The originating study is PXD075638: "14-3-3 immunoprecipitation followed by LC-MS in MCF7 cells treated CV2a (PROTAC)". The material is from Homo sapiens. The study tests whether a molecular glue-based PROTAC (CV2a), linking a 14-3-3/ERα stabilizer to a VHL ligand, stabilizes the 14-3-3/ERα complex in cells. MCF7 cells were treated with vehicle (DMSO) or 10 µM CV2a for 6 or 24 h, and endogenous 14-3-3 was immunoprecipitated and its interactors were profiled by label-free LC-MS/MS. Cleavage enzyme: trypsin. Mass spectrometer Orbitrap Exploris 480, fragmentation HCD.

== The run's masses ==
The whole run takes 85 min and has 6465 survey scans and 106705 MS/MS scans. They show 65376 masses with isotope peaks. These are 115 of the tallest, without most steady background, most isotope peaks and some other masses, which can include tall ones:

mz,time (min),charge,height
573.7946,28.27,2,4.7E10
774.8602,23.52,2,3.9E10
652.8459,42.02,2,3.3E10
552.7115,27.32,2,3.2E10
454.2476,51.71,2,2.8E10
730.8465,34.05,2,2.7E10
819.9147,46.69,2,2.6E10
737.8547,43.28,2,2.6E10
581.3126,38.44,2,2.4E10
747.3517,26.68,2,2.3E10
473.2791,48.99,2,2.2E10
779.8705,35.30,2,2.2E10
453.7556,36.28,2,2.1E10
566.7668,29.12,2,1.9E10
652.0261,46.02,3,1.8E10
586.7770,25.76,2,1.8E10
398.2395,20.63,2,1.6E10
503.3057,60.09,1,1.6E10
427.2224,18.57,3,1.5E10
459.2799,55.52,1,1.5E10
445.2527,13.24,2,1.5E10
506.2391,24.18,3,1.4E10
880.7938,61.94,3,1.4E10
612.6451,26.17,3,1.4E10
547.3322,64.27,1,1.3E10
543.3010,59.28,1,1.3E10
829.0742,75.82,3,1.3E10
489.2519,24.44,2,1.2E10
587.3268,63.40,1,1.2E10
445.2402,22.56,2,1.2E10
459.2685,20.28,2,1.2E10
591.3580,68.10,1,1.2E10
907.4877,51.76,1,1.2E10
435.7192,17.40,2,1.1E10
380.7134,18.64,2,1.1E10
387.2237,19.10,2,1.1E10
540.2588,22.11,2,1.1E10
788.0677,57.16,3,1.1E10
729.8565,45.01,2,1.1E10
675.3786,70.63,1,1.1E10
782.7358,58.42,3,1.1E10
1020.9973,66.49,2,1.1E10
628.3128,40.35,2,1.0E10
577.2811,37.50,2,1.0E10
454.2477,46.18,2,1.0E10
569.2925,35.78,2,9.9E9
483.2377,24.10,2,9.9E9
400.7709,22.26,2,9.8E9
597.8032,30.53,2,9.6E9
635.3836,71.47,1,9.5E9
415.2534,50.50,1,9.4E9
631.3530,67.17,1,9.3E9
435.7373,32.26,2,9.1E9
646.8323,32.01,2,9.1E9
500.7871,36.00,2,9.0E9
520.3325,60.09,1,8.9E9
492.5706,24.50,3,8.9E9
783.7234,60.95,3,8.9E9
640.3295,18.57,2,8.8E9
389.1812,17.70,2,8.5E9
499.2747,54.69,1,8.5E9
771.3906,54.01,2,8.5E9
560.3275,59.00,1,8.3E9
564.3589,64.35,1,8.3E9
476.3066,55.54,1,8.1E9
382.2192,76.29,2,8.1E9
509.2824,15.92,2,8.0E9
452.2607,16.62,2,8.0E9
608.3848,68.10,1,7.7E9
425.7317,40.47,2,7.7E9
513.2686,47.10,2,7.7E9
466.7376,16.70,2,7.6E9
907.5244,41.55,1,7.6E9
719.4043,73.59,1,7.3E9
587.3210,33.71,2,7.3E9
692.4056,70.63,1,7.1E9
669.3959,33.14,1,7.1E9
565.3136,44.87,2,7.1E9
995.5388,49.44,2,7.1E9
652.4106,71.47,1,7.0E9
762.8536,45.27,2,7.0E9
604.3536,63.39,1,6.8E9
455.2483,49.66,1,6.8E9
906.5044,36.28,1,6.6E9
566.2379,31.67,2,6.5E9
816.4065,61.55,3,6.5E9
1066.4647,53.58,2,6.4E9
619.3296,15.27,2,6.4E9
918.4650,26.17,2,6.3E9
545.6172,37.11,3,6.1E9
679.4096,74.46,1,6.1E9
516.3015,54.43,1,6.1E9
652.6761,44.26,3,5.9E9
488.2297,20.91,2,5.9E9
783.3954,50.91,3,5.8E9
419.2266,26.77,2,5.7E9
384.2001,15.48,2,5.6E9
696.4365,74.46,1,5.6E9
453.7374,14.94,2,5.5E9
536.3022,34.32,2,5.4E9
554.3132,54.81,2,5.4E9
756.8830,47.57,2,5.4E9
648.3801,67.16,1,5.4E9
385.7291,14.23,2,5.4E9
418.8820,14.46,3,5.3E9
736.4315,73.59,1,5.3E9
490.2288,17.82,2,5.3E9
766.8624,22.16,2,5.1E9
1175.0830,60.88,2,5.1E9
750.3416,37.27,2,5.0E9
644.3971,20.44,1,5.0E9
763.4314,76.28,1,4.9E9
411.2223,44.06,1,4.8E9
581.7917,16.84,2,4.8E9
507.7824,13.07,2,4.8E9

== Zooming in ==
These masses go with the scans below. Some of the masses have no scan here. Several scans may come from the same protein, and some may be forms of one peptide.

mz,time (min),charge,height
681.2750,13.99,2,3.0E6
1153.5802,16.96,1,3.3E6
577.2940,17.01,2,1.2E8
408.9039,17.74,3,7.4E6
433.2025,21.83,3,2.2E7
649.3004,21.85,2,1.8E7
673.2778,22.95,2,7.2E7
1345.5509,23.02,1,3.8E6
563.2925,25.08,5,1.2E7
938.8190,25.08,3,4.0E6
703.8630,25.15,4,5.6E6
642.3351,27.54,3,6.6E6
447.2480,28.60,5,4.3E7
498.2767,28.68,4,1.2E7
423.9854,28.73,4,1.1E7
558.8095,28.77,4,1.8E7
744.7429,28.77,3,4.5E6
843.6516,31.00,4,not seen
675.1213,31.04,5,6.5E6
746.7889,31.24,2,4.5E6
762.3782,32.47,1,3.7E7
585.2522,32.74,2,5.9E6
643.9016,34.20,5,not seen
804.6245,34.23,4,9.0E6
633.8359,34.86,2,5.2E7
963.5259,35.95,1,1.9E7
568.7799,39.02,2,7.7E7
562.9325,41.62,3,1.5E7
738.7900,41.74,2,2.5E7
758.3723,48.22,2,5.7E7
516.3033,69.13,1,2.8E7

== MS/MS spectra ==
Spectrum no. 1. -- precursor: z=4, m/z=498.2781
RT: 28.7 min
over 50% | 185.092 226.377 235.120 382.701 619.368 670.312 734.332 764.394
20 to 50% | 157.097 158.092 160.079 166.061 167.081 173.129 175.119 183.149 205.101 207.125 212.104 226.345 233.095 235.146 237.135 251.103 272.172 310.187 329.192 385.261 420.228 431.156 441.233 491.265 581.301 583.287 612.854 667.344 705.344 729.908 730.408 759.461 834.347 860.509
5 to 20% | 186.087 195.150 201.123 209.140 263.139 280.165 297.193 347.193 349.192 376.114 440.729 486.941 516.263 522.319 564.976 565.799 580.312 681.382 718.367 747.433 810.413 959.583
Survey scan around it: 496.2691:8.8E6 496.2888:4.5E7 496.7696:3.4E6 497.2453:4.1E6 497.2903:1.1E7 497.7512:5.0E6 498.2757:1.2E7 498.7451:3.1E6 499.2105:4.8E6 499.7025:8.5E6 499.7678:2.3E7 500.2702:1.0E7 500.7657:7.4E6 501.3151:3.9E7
Likeliest peptide: PSLPHPHHQVLQPHLPR, 0.99
Interpreted peaks: 175.119 -> y(1), 272.172 -> y(2), 385.261 -> y(3), 522.319 -> y(4), 619.368 -> y(5), 310.187 -> y(5) 2+, 207.125 -> y(5) 3+, 747.433 -> y(6), 860.509 -> y(7), 959.583 -> y(8), 612.854 -> y(10) 2+, 681.382 -> y(11) 2+, 729.908 -> y(12) 2+, 486.941 -> y(12) 3+, 564.976 -> y(14) 3+, 185.092 -> b(2), 516.263 -> b(9) 2+, 565.799 -> b(10) 2+, 158.092 -> y(1)-NH3, 730.408 -> y(6)-NH3, 167.081 -> b(2)-H2O, 280.165 -> b(3)-H2O, 157.097 -> a(2)

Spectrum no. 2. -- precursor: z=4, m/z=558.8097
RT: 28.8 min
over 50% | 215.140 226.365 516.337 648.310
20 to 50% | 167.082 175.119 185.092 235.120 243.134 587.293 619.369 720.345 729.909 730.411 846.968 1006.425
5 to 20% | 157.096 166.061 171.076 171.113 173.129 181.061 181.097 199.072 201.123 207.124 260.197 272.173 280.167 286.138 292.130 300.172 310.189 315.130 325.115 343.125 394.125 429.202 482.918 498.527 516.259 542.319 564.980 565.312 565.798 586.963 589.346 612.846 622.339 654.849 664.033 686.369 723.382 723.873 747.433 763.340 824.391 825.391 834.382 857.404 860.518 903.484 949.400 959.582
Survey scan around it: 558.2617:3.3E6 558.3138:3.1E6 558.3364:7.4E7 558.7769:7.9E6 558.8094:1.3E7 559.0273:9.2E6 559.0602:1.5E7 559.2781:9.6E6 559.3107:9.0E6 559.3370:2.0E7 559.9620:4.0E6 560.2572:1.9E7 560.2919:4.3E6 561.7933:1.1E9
Relative to scan 1, the neutral mass is about 242.13 Da heavier. The peaks in common include scan 1's y(5) 2+, y(5) 3+, y(6), y(7), y(8), y(10) 2+, y(12) 2+ and y(14) 3+.
Likeliest peptide: LEPSLPHPHHQVLQPHLPR, 0.99
Interpreted peaks: 175.119 -> y(1), 272.173 -> y(2), 619.369 -> y(5), 310.189 -> y(5) 2+, 207.124 -> y(5) 3+, 747.433 -> y(6), 860.518 -> y(7), 959.582 -> y(8), 612.846 -> y(10) 2+, 729.909 -> y(12) 2+, 846.968 -> y(14) 2+, 564.980 -> y(14) 3+, 664.033 -> y(17) 3+, 243.134 -> b(2), 730.411 -> y(6)-NH3, 215.140 -> a(2), 565.312 -> y(14) 3+ iso1

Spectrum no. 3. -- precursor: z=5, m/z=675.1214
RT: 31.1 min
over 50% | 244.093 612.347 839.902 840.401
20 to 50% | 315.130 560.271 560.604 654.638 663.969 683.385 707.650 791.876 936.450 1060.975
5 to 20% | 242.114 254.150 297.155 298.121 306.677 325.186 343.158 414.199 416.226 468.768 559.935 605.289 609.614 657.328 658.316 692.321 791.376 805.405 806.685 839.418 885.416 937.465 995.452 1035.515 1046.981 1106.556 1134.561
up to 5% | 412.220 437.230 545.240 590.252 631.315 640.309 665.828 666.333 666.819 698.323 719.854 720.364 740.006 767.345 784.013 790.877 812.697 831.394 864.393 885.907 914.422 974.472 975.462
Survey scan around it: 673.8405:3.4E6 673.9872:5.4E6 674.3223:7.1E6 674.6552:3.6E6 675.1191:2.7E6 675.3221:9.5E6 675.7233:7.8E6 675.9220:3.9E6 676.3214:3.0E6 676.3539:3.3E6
Likeliest peptide: RGGHHRPDSSTLHTDDGYMPMSPGVAPVPSGR, 0.90
Interpreted peaks: 416.226 -> y(4), 612.347 -> y(6), 306.677 -> y(6) 2+, 683.385 -> y(7), 468.768 -> y(10) 2+, 791.376 -> y(23) 3+, 719.854 -> b(13) 2+, 885.416 -> b(16) 2+, 609.614 -> b(17) 3+, 995.452 -> b(18) 2+, 663.969 -> b(18) 3+, 1060.975 -> b(19) 2+, 707.650 -> b(19) 3+, 740.006 -> b(20) 3+, 812.697 -> b(22) 3+, 242.114 -> internal SPG, 254.150 -> internal PGV, 325.186 -> internal PGVA

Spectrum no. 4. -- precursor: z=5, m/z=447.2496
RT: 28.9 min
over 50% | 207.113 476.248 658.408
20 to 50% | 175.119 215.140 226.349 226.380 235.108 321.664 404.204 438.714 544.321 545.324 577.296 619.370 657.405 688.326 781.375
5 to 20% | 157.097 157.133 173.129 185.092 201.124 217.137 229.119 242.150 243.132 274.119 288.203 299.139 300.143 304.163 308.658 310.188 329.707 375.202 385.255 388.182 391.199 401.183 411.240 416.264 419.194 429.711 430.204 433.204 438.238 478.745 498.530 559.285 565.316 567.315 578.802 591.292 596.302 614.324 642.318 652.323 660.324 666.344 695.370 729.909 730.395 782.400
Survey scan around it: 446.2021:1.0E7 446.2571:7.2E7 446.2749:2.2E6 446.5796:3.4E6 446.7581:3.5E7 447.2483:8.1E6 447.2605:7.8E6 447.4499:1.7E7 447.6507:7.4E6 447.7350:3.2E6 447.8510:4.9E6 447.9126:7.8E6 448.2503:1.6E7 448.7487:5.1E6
The same neutral mass as scan 2, in a different charge state and at about the same time. Shared peaks include scan 2's b(2), y(1), y(5), y(5) 2+ and y(12) 2+.
Likeliest peptide: LEPSLPHPHHQVLQPHLPR, 0.90
Interpreted peaks: 175.119 -> y(1), 385.255 -> y(3), 619.370 -> y(5), 310.188 -> y(5) 2+, 544.321 -> y(9) 2+, 729.909 -> y(12) 2+, 243.132 -> b(2), 730.395 -> y(6)-NH3, 215.140 -> a(2)

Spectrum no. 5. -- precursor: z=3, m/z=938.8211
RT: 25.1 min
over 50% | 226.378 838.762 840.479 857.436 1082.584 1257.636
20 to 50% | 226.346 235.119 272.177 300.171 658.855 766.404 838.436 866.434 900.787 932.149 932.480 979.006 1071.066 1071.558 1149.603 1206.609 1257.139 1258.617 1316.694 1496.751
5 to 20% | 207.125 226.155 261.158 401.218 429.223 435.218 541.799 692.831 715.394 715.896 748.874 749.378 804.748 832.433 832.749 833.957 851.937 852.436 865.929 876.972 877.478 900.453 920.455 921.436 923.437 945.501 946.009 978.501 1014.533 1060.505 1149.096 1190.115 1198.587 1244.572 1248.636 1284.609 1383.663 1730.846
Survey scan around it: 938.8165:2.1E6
Likeliest peptide: LWTN[Deamidated]GVGGHHSHVLPHPKPPVESSGGK isolated at M+2, 0.90
Interpreted peaks: 261.158 -> y(3), 435.218 -> y(5), 857.436 -> y(9), 429.223 -> y(9) 2+, 1082.584 -> y(11), 541.799 -> y(11) 2+, 1316.694 -> y(13), 658.855 -> y(13) 2+, 715.394 -> y(14) 2+, 876.972 -> y(17) 2+, 945.501 -> y(18) 2+, 1071.066 -> y(21) 2+, 1149.096 -> y(23) 2+, 1206.609 -> y(24) 2+, 804.748 -> y(24) 3+, 1257.139 -> y(25) 2+, 900.453 -> y(26) 3+, 300.171 -> b(2), 401.218 -> b(3), 923.437 -> b(9), 1060.505 -> b(10), 1383.663 -> b(13), 1496.751 -> b(14), 748.874 -> b(14) 2+, 1730.846 -> b(16), 865.929 -> b(16) 2+, 978.501 -> b(18) 2+, 1248.636 -> y(25)-NH3 2+, 272.177 -> a(2), 932.149 -> precursor-H2O 3+, 932.480 -> precursor-NH3 3+, 207.125 -> internal PH-CO, 226.155 -> internal PK, 235.119 -> internal PH, 715.896 -> y(14) 2+ iso1, 749.378 -> b(14) 2+ iso1, 866.434 -> b(16) 2+ iso1, 877.478 -> y(17) 2+ iso1, 900.787 -> y(26) 3+ iso1, 946.009 -> y(18) 2+ iso1, 979.006 -> b(18) 2+ iso1, 1149.603 -> y(23) 2+ iso1, 1257.636 -> y(25) 2+ iso1

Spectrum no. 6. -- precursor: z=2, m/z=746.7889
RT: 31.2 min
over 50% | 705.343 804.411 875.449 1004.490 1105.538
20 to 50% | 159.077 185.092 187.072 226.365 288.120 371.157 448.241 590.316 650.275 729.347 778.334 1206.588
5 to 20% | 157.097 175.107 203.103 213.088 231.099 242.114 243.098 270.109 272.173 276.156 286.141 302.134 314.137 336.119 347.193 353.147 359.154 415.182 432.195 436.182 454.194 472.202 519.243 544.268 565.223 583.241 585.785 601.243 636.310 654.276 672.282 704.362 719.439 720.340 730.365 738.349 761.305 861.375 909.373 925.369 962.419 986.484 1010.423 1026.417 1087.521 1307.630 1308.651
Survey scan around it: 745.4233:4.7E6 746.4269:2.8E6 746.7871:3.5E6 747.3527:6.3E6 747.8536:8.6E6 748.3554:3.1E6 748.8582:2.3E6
Likeliest peptide: GDYM[Oxidation]TMQMSC[Carbamidomethyl]PR, 0.50; alternatively GDYMTM[Oxidation]QMSC[Carbamidomethyl]PR, 0.40
Interpreted peaks under the best match: 272.173 -> y(2), 650.275 -> y(5), 778.334 -> y(6), 909.373 -> y(7), 1010.423 -> y(8), 336.119 -> b(3), 761.305 -> y(6)-NH3
Another precursor seems to contribute: GETTTEAVDAATAEK/2 at m/z 747.35, with 187.072 -> b(2), 276.156 -> y(2), 288.120 -> b(3), 347.193 -> y(3), 448.241 -> y(4), 590.316 -> y(6), 705.343 -> y(7), 804.411 -> y(8), 875.449 -> y(9), 1004.490 -> y(10), 1105.538 -> y(11), 1206.588 -> y(12), 1307.630 -> y(13)

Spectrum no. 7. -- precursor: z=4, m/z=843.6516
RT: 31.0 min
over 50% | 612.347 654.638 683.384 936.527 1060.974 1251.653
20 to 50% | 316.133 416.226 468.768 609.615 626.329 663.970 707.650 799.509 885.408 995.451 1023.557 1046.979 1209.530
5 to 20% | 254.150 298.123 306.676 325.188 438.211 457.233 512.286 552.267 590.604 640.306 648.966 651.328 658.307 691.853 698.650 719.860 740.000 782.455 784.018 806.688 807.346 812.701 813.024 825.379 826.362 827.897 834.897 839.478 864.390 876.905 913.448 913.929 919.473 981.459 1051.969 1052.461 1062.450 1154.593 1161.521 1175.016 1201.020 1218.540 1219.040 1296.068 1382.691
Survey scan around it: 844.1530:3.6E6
Same neutral mass as scan 3, in a different charge state and at about the same time. The peaks in common include that scan's b(19) 3+, b(20) 3+, b(22) 3+, y(4), y(6), y(6) 2+, y(7) and y(10) 2+.
Likeliest peptide: RGGHHRPDSSTLHTDDGYMPMSPGVAPVPSGR, 0.99
Interpreted peaks: 416.226 -> y(4), 612.347 -> y(6), 306.676 -> y(6) 2+, 683.384 -> y(7), 782.455 -> y(8), 839.478 -> y(9), 936.527 -> y(10), 468.768 -> y(10) 2+, 1023.557 -> y(11), 512.286 -> y(11) 2+, 1154.593 -> y(12), 1251.653 -> y(13), 626.329 -> y(13) 2+, 1382.691 -> y(14), 691.853 -> y(14) 2+, 913.448 -> b(8), 457.233 -> b(8) 2+, 651.328 -> b(12) 2+, 719.860 -> b(13) 2+, 827.897 -> b(15) 2+, 552.267 -> b(15) 3+, 885.408 -> b(16) 2+, 590.604 -> b(16) 3+, 913.929 -> b(17) 2+, 609.615 -> b(17) 3+, 995.451 -> b(18) 2+, 663.970 -> b(18) 3+, 1060.974 -> b(19) 2+, 707.650 -> b(19) 3+, 740.000 -> b(20) 3+, 1175.016 -> b(21) 2+, 1218.540 -> b(22) 2+, 812.701 -> b(22) 3+, 876.905 -> b(16)-NH3 2+, 1051.969 -> b(19)-H2O 2+, 1052.461 -> b(19)-NH3 2+, 1209.530 -> b(22)-H2O 2+, 254.150 -> internal PGV, 298.123 -> internal PMS-H2O, 316.133 -> internal PMS, 325.188 -> internal PGVA, 1219.040 -> b(22) 2+ iso1

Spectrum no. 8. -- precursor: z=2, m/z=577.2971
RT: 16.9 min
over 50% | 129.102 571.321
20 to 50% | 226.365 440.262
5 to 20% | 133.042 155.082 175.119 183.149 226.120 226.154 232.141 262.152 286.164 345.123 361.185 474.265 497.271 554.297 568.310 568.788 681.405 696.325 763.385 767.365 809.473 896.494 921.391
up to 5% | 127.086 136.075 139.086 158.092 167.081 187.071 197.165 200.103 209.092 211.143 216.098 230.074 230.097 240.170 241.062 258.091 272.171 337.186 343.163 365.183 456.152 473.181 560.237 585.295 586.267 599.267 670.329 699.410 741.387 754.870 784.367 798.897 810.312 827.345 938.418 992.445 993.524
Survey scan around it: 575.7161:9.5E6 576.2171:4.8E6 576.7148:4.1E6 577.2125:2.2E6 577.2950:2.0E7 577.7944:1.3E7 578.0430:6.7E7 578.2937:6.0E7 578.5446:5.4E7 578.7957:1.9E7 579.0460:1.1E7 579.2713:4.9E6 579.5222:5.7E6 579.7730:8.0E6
Likeliest peptide: C[Carbamidomethyl]PSQLQPAPR, 0.90
Interpreted peaks: 175.119 -> y(1), 272.171 -> y(2), 440.262 -> y(4), 681.405 -> y(6), 896.494 -> y(8), 258.091 -> b(2), 345.123 -> b(3), 473.181 -> b(4), 586.267 -> b(5), 158.092 -> y(1)-NH3, 456.152 -> b(4)-NH3, 133.042 -> a(1), 230.097 -> a(2), 554.297 -> internal PSQLQ

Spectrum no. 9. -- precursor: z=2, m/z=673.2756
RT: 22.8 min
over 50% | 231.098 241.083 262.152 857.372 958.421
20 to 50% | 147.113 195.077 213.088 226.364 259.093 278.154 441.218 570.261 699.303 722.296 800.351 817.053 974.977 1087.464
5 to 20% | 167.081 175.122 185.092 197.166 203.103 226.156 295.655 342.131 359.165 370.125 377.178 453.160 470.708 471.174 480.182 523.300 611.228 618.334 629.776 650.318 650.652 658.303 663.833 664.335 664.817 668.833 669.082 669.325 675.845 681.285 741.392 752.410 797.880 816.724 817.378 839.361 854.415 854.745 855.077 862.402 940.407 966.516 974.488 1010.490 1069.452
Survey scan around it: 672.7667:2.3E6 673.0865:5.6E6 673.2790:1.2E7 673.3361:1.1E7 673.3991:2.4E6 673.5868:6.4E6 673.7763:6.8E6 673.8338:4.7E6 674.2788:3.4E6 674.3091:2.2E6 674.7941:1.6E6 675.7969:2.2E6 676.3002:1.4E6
Likeliest peptide: EEETGTEEYMK, 0.99
Interpreted peaks: 147.113 -> y(1), 278.154 -> y(2), 441.218 -> y(3), 570.261 -> y(4), 699.303 -> y(5), 800.351 -> y(6), 857.372 -> y(7), 958.421 -> y(8), 1087.464 -> y(9), 259.093 -> b(2), 839.361 -> y(7)-H2O, 940.407 -> y(8)-H2O, 470.708 -> y(8)-H2O 2+, 1069.452 -> y(9)-H2O, 241.083 -> b(2)-H2O, 370.125 -> b(3)-H2O, 471.174 -> b(4)-H2O, 231.098 -> a(2)

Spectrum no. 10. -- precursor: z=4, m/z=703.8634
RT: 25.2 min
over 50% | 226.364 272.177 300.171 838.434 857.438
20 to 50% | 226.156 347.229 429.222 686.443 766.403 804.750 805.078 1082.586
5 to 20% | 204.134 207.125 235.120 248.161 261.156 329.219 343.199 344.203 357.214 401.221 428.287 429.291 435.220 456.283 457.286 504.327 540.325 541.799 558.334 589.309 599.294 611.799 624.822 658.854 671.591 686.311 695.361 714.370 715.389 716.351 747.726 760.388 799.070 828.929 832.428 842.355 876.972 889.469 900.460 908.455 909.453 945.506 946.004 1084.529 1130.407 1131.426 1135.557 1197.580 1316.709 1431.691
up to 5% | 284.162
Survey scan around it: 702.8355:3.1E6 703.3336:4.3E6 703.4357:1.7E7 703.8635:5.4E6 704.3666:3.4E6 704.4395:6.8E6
Likeliest peptide: LWTN[Deamidated]GVGGHHSHVLPHPKPPVESSGGK, 0.90
Interpreted peaks: 204.134 -> y(2), 261.156 -> y(3), 435.220 -> y(5), 760.388 -> y(8), 857.438 -> y(9), 429.222 -> y(9) 2+, 1082.586 -> y(11), 541.799 -> y(11) 2+, 1316.709 -> y(13), 658.854 -> y(13) 2+, 715.389 -> y(14) 2+, 876.972 -> y(17) 2+, 945.506 -> y(18) 2+, 695.361 -> y(20) 3+, 714.370 -> y(21) 3+, 766.403 -> y(23) 3+, 804.750 -> y(24) 3+, 838.434 -> y(25) 3+, 900.460 -> y(26) 3+, 300.171 -> b(2), 401.221 -> b(3), 272.177 -> a(2), 207.125 -> internal PH-CO, 226.156 -> internal PK, 235.120 -> internal PH, 805.078 -> y(24) 3+ iso1, 946.004 -> y(18) 2+ iso1

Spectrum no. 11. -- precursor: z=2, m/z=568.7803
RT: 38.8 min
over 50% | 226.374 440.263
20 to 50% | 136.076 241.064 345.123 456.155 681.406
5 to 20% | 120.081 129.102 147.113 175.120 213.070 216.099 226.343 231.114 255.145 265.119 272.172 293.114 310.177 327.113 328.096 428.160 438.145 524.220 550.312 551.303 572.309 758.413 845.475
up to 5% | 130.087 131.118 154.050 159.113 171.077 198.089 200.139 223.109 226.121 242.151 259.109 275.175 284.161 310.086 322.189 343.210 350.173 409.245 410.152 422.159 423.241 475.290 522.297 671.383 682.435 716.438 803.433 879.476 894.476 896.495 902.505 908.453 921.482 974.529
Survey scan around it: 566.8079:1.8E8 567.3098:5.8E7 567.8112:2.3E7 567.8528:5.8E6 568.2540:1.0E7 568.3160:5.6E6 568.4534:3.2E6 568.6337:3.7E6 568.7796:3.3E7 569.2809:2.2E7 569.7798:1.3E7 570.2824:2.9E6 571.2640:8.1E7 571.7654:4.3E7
Compared with scan 8, the neutral mass is about 17.03 Da lighter. Shared peaks include that scan's y(1), y(2), y(4), y(6) and y(8). Moved by the same mass: scan 8's b(2) to 241.064, b(3) to 328.096, b(4) to 456.155.
Likeliest peptide: C[Pyro-carbamidomethyl]PSQLQPAPR, 0.75
Interpreted peaks: 175.120 -> y(1), 272.172 -> y(2), 343.210 -> y(3), 440.263 -> y(4), 681.406 -> y(6), 896.495 -> y(8), 241.064 -> b(2), 328.096 -> b(3), 456.155 -> b(4), 255.145 -> y(2)-NH3, 423.241 -> y(4)-NH3, 879.476 -> y(8)-NH3, 310.086 -> b(3)-H2O, 438.145 -> b(4)-H2O, 213.070 -> a(2), 428.160 -> a(4), 198.089 -> internal SQ-H2O, 216.099 -> internal SQ, 226.121 -> internal QP, 242.151 -> internal QL

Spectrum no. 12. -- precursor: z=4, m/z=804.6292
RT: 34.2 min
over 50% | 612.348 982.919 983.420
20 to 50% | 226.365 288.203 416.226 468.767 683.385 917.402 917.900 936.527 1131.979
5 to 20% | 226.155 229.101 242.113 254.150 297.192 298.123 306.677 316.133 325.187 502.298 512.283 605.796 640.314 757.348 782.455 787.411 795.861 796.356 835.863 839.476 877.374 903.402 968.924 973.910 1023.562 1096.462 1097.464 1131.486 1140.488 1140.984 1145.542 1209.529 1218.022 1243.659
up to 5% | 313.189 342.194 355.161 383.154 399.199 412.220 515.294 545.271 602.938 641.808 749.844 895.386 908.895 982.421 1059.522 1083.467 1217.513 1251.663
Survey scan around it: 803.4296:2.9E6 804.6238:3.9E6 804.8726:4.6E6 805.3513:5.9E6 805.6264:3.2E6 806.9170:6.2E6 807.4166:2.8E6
Compared with scan 3, this peptide measures about 156.08 Da lighter. The peaks in common include that scan's y(4), y(6), y(6) 2+, y(7) and y(10) 2+. Moved by the same mass, divided by the ion's charge: scan 3's b(13) 2+ to 641.808 (b(12) 2+ here), b(18) 2+ to 917.402 (b(17) 2+ here), b(19) 2+ to 982.919 (b(18) 2+ here).
Likeliest peptide: GGHHRPDSSTLHTDDGYMPMSPGVAPVPSGR, 0.90
Interpreted peaks: 416.226 -> y(4), 515.294 -> y(5), 612.348 -> y(6), 306.677 -> y(6) 2+, 683.385 -> y(7), 342.194 -> y(7) 2+, 782.455 -> y(8), 839.476 -> y(9), 936.527 -> y(10), 468.767 -> y(10) 2+, 1023.562 -> y(11), 512.283 -> y(11) 2+, 1251.663 -> y(13), 545.271 -> b(5), 757.348 -> b(7), 1145.542 -> b(11), 641.808 -> b(12) 2+, 749.844 -> b(14) 2+, 835.863 -> b(16) 2+, 917.402 -> b(17) 2+, 982.919 -> b(18) 2+, 1140.488 -> b(21) 2+, 1217.513 -> b(23) 2+, 399.199 -> y(4)-NH3, 908.895 -> b(17)-NH3 2+, 973.910 -> b(18)-H2O 2+, 1131.486 -> b(21)-H2O 2+, 1131.979 -> b(21)-NH3 2+, 229.101 -> internal MP, 242.113 -> internal SPG, 254.150 -> internal PGV, 298.123 -> internal PMS-H2O, 316.133 -> internal PMS, 325.187 -> internal PGVA, 917.900 -> b(17) 2+ iso1, 983.420 -> b(18) 2+ iso1, 1140.984 -> b(21) 2+ iso1, 1218.022 -> b(23) 2+ iso1

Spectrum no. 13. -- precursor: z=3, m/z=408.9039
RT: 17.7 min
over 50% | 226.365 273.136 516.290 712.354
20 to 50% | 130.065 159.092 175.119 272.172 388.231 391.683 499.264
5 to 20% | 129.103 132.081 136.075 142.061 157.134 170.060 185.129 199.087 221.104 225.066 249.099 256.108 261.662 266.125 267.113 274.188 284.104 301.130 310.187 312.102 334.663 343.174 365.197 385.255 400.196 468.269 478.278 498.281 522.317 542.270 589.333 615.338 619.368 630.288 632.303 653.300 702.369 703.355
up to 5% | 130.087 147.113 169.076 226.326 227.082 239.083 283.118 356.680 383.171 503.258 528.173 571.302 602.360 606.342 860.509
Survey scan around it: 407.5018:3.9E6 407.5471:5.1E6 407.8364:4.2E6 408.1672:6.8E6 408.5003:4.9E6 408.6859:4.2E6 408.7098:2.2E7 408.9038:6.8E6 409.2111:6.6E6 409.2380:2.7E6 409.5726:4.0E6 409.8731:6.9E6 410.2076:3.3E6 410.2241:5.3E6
Relative to scan 1, the neutral mass is about 765.39 Da lighter. The peaks in common include scan 1's y(1), y(2), y(3), y(4), y(5), y(5) 2+ and y(7).
Likeliest peptide: HQVLQPHLPR, 0.99
Interpreted peaks: 175.119 -> y(1), 272.172 -> y(2), 385.255 -> y(3), 522.317 -> y(4), 261.662 -> y(4) 2+, 619.368 -> y(5), 310.187 -> y(5) 2+, 860.509 -> y(7), 266.125 -> b(2), 365.197 -> b(3), 478.278 -> b(4), 606.342 -> b(5), 249.099 -> b(2)-NH3, 468.269 -> b(8)-H2O 2+

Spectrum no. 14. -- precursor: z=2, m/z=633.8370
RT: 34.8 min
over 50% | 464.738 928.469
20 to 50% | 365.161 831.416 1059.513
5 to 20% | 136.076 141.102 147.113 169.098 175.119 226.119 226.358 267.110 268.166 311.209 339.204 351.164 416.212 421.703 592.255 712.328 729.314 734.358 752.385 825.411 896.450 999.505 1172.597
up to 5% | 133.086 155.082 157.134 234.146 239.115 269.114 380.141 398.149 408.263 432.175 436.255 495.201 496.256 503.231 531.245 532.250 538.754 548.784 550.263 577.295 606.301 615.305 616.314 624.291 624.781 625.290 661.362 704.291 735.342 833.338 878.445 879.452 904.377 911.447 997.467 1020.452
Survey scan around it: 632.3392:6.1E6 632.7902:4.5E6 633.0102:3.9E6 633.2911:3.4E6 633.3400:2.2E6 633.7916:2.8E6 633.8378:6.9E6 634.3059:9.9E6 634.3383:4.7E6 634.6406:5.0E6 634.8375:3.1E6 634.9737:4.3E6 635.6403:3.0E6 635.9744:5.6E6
Likeliest peptide: LGPAPPGAASIC[Carbamidomethyl]R, 0.99
Interpreted peaks: 175.119 -> y(1), 606.301 -> y(5), 734.358 -> y(7), 831.416 -> y(8), 416.212 -> y(8) 2+, 928.469 -> y(9), 464.738 -> y(9) 2+, 999.505 -> y(10), 548.784 -> y(11) 2+, 577.295 -> y(12) 2+, 268.166 -> b(3), 339.204 -> b(4), 436.255 -> b(5), 661.362 -> b(8), 911.447 -> y(9)-NH3, 311.209 -> a(4), 408.263 -> a(5), 141.102 -> internal PA-CO, 155.082 -> internal GP, 169.098 -> internal PA, 226.119 -> internal GPA

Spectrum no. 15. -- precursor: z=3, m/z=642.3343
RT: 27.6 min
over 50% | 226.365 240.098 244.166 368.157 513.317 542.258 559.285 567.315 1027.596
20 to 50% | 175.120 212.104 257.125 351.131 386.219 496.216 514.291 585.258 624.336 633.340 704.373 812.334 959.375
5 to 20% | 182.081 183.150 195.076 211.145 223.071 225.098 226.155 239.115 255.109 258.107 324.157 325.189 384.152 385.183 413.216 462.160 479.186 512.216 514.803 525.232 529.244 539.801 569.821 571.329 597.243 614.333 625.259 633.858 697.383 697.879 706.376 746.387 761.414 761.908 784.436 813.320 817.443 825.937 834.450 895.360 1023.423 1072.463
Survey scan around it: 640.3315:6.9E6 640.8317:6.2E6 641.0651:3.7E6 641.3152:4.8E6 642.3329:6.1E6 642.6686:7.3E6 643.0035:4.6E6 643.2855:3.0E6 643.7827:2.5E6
Likeliest peptide: EQQQQQQPLLHPPEPK, 0.90
Interpreted peaks: 244.166 -> y(2), 567.315 -> y(5), 704.373 -> y(6), 817.443 -> y(7), 1027.596 -> y(9), 514.291 -> y(9) 2+, 706.376 -> y(12) 2+, 834.450 -> y(14) 2+, 258.107 -> b(2), 226.155 -> y(2)-H2O, 569.821 -> y(10)-NH3 2+, 633.858 -> y(11)-NH3 2+, 697.383 -> y(12)-H2O 2+, 697.879 -> y(12)-NH3 2+, 761.414 -> y(13)-H2O 2+, 761.908 -> y(13)-NH3 2+, 825.937 -> y(14)-NH3 2+, 240.098 -> b(2)-H2O, 368.157 -> b(3)-H2O, 496.216 -> b(4)-H2O, 625.259 -> b(5)-NH3, 324.157 -> internal PPE, 385.183 -> internal QQQ
Another precursor seems to contribute: NPIM[Oxidation]SQC[Carbamidomethyl]FDR/2 at m/z 642.28, with 175.120 -> y(1), 212.104 -> b(2), 325.189 -> b(3), 597.243 -> y(4), 812.334 -> y(6), 959.375 -> y(7), 1072.463 -> y(8)

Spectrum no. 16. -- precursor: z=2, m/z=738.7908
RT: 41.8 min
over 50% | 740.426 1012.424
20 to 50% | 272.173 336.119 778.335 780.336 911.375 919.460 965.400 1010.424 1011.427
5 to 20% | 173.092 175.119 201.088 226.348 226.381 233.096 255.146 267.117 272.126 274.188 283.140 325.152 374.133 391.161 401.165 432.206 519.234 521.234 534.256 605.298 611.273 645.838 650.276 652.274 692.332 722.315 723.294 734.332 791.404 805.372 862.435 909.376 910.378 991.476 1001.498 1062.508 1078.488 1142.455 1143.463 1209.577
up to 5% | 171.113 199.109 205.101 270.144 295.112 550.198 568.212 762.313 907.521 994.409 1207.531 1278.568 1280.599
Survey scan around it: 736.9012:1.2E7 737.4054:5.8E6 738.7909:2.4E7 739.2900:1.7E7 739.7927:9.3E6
Likeliest peptide: GDYMTMQMSC[Carbamidomethyl]PR, 0.99
Interpreted peaks: 175.119 -> y(1), 272.173 -> y(2), 432.206 -> y(3), 519.234 -> y(4), 650.276 -> y(5), 778.335 -> y(6), 909.376 -> y(7), 1010.424 -> y(8), 336.119 -> b(3), 568.212 -> b(5), 255.146 -> y(2)-NH3, 550.198 -> b(5)-H2O

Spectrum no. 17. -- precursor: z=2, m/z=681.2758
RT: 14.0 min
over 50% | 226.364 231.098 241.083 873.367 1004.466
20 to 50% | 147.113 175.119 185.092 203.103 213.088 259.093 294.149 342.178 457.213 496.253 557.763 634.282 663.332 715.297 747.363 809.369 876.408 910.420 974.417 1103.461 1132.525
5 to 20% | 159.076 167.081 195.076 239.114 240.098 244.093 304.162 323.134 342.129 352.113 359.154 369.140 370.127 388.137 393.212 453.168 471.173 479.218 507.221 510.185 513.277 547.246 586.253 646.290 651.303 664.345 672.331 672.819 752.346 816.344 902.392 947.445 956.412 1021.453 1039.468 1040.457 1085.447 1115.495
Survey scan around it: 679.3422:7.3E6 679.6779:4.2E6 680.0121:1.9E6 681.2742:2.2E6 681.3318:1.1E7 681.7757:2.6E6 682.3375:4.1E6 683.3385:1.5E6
Against scan 9, this peptide measures about 16.00 Da heavier. Recurring here: that scan's b(2) and y(1). Shifted by that mass: scan 9's y(2) to 294.149, y(3) to 457.213, y(4) to 586.253, y(5) to 715.297, y(6) to 816.344.
Likeliest peptide: EEETGTEEYM[Oxidation]K, 0.99
Interpreted peaks: 147.113 -> y(1), 294.149 -> y(2), 457.213 -> y(3), 586.253 -> y(4), 715.297 -> y(5), 816.344 -> y(6), 873.367 -> y(7), 974.417 -> y(8), 1103.461 -> y(9), 259.093 -> b(2), 388.137 -> b(3), 393.212 -> y(3)-CH4SO, 651.303 -> y(5)-CH4SO, 752.346 -> y(6)-CH4SO, 809.369 -> y(7)-CH4SO, 910.420 -> y(8)-CH4SO, 956.412 -> y(8)-H2O, 1085.447 -> y(9)-H2O, 241.083 -> b(2)-H2O, 370.127 -> b(3)-H2O, 471.173 -> b(4)-H2O, 231.098 -> a(2)

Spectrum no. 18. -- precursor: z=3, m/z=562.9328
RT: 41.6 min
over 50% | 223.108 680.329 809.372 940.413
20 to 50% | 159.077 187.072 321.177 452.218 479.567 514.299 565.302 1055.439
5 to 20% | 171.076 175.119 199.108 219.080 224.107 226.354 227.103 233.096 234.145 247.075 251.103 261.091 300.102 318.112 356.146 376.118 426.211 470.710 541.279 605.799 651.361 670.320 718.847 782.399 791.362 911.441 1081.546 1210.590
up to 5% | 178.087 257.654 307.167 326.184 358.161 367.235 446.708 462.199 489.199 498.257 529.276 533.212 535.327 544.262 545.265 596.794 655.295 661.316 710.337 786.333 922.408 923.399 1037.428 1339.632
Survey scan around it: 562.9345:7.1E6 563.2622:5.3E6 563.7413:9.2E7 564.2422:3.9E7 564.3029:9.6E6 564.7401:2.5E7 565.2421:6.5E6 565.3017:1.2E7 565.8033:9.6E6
Likeliest peptide: SYPEEGLEMHPLER, 0.99
Interpreted peaks: 175.119 -> y(1), 514.299 -> y(4), 257.654 -> y(4) 2+, 651.361 -> y(5), 326.184 -> y(5) 2+, 782.399 -> y(6), 911.441 -> y(7), 1081.546 -> y(9), 541.279 -> y(9) 2+, 1210.590 -> y(10), 605.799 -> y(10) 2+, 1339.632 -> y(11), 670.320 -> y(11) 2+, 718.847 -> y(12) 2+, 479.567 -> y(12) 3+, 251.103 -> b(2), 596.794 -> y(10)-H2O 2+, 661.316 -> y(11)-H2O 2+, 710.337 -> y(12)-NH3 2+, 223.108 -> a(2), 356.146 -> internal PEE, 655.295 -> internal PEEGLE
Another precursor seems to contribute: ADMEDLMSSK/2 at m/z 563.74, with 187.072 -> b(2), 234.145 -> y(2), 318.112 -> b(3), 321.177 -> y(3), 452.218 -> y(4), 565.302 -> y(5), 680.329 -> y(6), 809.372 -> y(7), 940.413 -> y(8), 1055.439 -> y(9)

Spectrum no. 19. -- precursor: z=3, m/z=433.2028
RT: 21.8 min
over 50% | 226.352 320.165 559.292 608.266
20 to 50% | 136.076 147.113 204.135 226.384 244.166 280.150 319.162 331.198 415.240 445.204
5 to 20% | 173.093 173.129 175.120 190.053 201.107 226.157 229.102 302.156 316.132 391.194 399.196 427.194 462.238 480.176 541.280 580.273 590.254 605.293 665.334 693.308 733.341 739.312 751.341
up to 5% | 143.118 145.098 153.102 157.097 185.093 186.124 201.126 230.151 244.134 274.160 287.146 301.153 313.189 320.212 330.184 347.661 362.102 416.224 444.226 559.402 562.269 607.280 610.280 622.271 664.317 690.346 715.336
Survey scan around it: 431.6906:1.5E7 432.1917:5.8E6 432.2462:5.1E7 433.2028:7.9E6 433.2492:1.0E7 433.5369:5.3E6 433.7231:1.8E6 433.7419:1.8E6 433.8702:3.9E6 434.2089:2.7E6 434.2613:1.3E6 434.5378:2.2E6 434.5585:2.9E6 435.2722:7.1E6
Likeliest peptide: KGSGDYMPMSPK, 0.99
Interpreted peaks: 147.113 -> y(1), 244.166 -> y(2), 331.198 -> y(3), 462.238 -> y(4), 559.292 -> y(5), 280.150 -> y(5) 2+, 186.124 -> b(2), 445.204 -> b(5), 608.266 -> b(6), 739.312 -> b(7), 226.157 -> y(2)-H2O, 313.189 -> y(3)-H2O, 157.097 -> y(3)-H2O 2+, 444.226 -> y(4)-H2O, 541.280 -> y(5)-H2O, 590.254 -> b(6)-H2O, 580.273 -> a(6), 185.093 -> internal SP, 201.107 -> internal MP-CO, 229.102 -> internal MP, 316.132 -> internal PMS, 136.076 -> Imm-Y

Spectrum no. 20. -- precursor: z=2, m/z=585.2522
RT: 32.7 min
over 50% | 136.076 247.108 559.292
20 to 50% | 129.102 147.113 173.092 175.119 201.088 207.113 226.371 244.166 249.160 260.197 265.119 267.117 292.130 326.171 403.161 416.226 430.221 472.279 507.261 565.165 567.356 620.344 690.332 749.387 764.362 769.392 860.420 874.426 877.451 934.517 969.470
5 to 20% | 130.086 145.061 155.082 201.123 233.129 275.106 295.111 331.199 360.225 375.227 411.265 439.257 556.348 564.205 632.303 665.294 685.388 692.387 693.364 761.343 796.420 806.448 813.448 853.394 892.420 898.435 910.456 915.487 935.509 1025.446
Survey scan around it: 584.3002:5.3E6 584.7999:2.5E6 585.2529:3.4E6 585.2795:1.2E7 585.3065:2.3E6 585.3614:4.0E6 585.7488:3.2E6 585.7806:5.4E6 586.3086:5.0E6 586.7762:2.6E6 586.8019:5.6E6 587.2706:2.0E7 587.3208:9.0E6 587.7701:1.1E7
Against scan 19, this peptide measures about 128.10 Da lighter. Shared peaks include that scan's y(1), y(2), y(3) and y(5).
Likeliest peptide: GSGDYMPMSPK, 0.99
Interpreted peaks: 147.113 -> y(1), 244.166 -> y(2), 331.199 -> y(3), 559.292 -> y(5), 690.332 -> y(6), 853.394 -> y(7), 1025.446 -> y(9), 145.061 -> b(2), 129.102 -> y(1)-H2O, 130.086 -> y(1)-NH3, 136.076 -> Imm-Y

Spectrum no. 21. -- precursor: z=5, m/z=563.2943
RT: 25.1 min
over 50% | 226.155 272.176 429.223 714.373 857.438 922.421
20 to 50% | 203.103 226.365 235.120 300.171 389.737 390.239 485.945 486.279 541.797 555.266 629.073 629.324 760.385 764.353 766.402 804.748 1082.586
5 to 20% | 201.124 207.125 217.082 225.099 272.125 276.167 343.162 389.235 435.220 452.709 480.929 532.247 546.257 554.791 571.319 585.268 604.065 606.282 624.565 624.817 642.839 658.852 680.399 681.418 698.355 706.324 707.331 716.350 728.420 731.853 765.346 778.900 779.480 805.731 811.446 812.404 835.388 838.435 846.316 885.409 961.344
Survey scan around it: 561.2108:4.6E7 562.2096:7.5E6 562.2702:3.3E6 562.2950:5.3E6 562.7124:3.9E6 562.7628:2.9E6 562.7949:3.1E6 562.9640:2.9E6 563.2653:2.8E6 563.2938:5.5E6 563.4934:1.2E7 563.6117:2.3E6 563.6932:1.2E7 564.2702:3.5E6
Likeliest peptide: LWTNGVGGHHSHVLPHPKPPVESSGGK isolated at M+1, 0.55; alternatively LWTN[Deamidated]GVGGHHSHVLPHPKPPVESSGGK, 0.35
Interpreted peaks under the best match: 435.220 -> y(5), 760.385 -> y(8), 857.438 -> y(9), 429.223 -> y(9) 2+, 1082.586 -> y(11), 541.797 -> y(11) 2+, 658.852 -> y(13) 2+, 714.373 -> y(21) 3+, 766.402 -> y(23) 3+, 300.171 -> b(2), 546.257 -> y(6)-H2O, 272.176 -> a(2)

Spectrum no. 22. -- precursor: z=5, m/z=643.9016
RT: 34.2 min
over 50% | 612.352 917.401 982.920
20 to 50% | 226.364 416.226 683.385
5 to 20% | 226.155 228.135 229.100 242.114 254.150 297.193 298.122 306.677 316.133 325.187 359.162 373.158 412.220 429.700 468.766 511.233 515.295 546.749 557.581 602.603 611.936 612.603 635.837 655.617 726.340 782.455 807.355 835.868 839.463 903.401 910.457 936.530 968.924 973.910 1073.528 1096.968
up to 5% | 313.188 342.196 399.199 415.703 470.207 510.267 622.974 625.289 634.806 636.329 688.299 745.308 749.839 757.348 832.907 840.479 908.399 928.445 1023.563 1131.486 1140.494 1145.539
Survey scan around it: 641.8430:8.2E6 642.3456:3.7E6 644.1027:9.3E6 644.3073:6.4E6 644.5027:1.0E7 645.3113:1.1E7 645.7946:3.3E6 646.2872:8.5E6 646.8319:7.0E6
The same neutral mass as scan 12, in a different charge state and at about the same time. Shared peaks include that scan's y(6), y(6) 2+, y(7), y(7) 2+, y(8), y(10), y(10) 2+ and y(11).
Likeliest peptide: GGHHRPDSSTLHTDDGYMPMSPGVAPVPSGR, 0.99
Interpreted peaks: 416.226 -> y(4), 515.295 -> y(5), 612.352 -> y(6), 306.677 -> y(6) 2+, 683.385 -> y(7), 342.196 -> y(7) 2+, 782.455 -> y(8), 936.530 -> y(10), 468.766 -> y(10) 2+, 1023.563 -> y(11), 757.348 -> b(7), 1145.539 -> b(11), 749.839 -> b(14) 2+, 807.355 -> b(15) 2+, 835.868 -> b(16) 2+, 557.581 -> b(16) 3+, 917.401 -> b(17) 2+, 611.936 -> b(17) 3+, 982.920 -> b(18) 2+, 655.617 -> b(18) 3+, 1096.968 -> b(20) 2+, 1140.494 -> b(21) 2+, 399.199 -> y(4)-NH3, 625.289 -> b(6)-NH3, 908.399 -> b(17)-H2O 2+, 973.910 -> b(18)-H2O 2+, 1131.486 -> b(21)-H2O 2+, 228.135 -> internal GVA, 229.100 -> internal MP, 242.114 -> internal SPG, 254.150 -> internal PGV, 298.122 -> internal PMS-H2O, 316.133 -> internal PMS, 325.187 -> internal PGVA, 470.207 -> internal PMSPG
Another precursor seems to contribute: HEM[Oxidation]PPHIYAITDTAYR/3 at m/z 644.31, with 510.267 -> y(4), 726.340 -> y(6), 745.308 -> b(6), 1073.528 -> y(9)

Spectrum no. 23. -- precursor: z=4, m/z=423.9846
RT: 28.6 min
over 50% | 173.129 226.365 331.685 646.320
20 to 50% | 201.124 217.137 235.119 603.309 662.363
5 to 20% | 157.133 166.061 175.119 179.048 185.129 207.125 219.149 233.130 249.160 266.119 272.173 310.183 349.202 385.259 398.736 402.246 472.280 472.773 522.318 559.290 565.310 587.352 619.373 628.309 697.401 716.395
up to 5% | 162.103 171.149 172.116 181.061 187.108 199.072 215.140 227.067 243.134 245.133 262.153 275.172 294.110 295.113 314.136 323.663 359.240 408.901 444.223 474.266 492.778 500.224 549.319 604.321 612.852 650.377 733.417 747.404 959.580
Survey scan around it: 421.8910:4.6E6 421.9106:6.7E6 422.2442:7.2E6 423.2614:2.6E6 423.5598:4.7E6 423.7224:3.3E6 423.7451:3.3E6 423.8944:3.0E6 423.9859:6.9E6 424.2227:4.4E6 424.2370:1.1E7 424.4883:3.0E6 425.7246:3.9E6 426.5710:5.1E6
Compared with scan 1, the neutral mass is about 297.17 Da lighter. Shared peaks include scan 1's y(2), y(3), y(4), y(5), y(5) 2+, y(5) 3+, y(8) and y(10) 2+.
Likeliest peptide: PHPHHQVLQPHLPR, 0.99
Interpreted peaks: 175.119 -> y(1), 272.173 -> y(2), 385.259 -> y(3), 522.318 -> y(4), 619.373 -> y(5), 310.183 -> y(5) 2+, 207.125 -> y(5) 3+, 959.580 -> y(8), 612.852 -> y(10) 2+, 408.901 -> y(10) 3+, 235.119 -> b(2), 646.320 -> b(11)-NH3 2+

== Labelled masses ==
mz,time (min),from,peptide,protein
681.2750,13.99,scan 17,EEETGTEEYM[Oxidation]K,IRS1
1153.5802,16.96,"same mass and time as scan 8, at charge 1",C[Carbamidomethyl]PSQLQPAPR,IRS1
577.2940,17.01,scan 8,C[Carbamidomethyl]PSQLQPAPR,IRS1
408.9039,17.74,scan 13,HQVLQPHLPR,IRS1
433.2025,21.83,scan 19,KGSGDYMPMSPK,IRS1
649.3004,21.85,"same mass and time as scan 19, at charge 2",KGSGDYMPMSPK,IRS1
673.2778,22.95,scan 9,EEETGTEEYMK,IRS1
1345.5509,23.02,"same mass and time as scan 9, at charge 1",EEETGTEEYMK,IRS1
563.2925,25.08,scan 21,LWTNGVGGHHSHVLPHPKPPVESSGGK isolated at M+1 (uncertain),IRS1
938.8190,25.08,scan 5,LWTN[Deamidated]GVGGHHSHVLPHPKPPVESSGGK isolated at M+2,IRS1
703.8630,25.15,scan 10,LWTN[Deamidated]GVGGHHSHVLPHPKPPVESSGGK,IRS1
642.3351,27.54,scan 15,EQQQQQQPLLHPPEPK,IRS1
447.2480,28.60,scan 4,LEPSLPHPHHQVLQPHLPR,IRS1
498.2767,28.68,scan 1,PSLPHPHHQVLQPHLPR,IRS1
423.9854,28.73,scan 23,PHPHHQVLQPHLPR,IRS1
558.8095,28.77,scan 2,LEPSLPHPHHQVLQPHLPR,IRS1
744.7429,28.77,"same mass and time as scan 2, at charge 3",LEPSLPHPHHQVLQPHLPR,IRS1
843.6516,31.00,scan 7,RGGHHRPDSSTLHTDDGYMPMSPGVAPVPSGR,IRS1
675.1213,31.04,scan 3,RGGHHRPDSSTLHTDDGYMPMSPGVAPVPSGR,IRS1
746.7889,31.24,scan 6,GDYM[Oxidation]TMQMSC[Carbamidomethyl]PR (site uncertain),IRS1
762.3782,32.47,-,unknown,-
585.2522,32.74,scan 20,GSGDYMPMSPK,IRS1
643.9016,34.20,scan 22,GGHHRPDSSTLHTDDGYMPMSPGVAPVPSGR,IRS1
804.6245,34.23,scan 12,GGHHRPDSSTLHTDDGYMPMSPGVAPVPSGR,IRS1
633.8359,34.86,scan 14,LGPAPPGAASIC[Carbamidomethyl]R,IRS1
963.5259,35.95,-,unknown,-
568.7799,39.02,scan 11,C[Pyro-carbamidomethyl]PSQLQPAPR (uncertain),"IRS1, if the peptide is right"
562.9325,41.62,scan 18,SYPEEGLEMHPLER,IRS1
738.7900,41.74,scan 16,GDYMTMQMSC[Carbamidomethyl]PR,IRS1
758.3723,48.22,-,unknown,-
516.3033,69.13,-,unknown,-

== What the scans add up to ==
- Scans 1, 2, 3, 4, 5, 6, 7, 8, 9, 10, 12, 13, 14, 15, 16, 17, 18, 19, 20, 21, 22 and 23: 15 peptides of Insulin receptor substrate 1 (IRS1, P35568). These scans cover residues 581-638, 698-724, 825-843, 876-891, 923-943, 965-977 and 987-998 of its 1242 residues. Scan 11 may belong here too.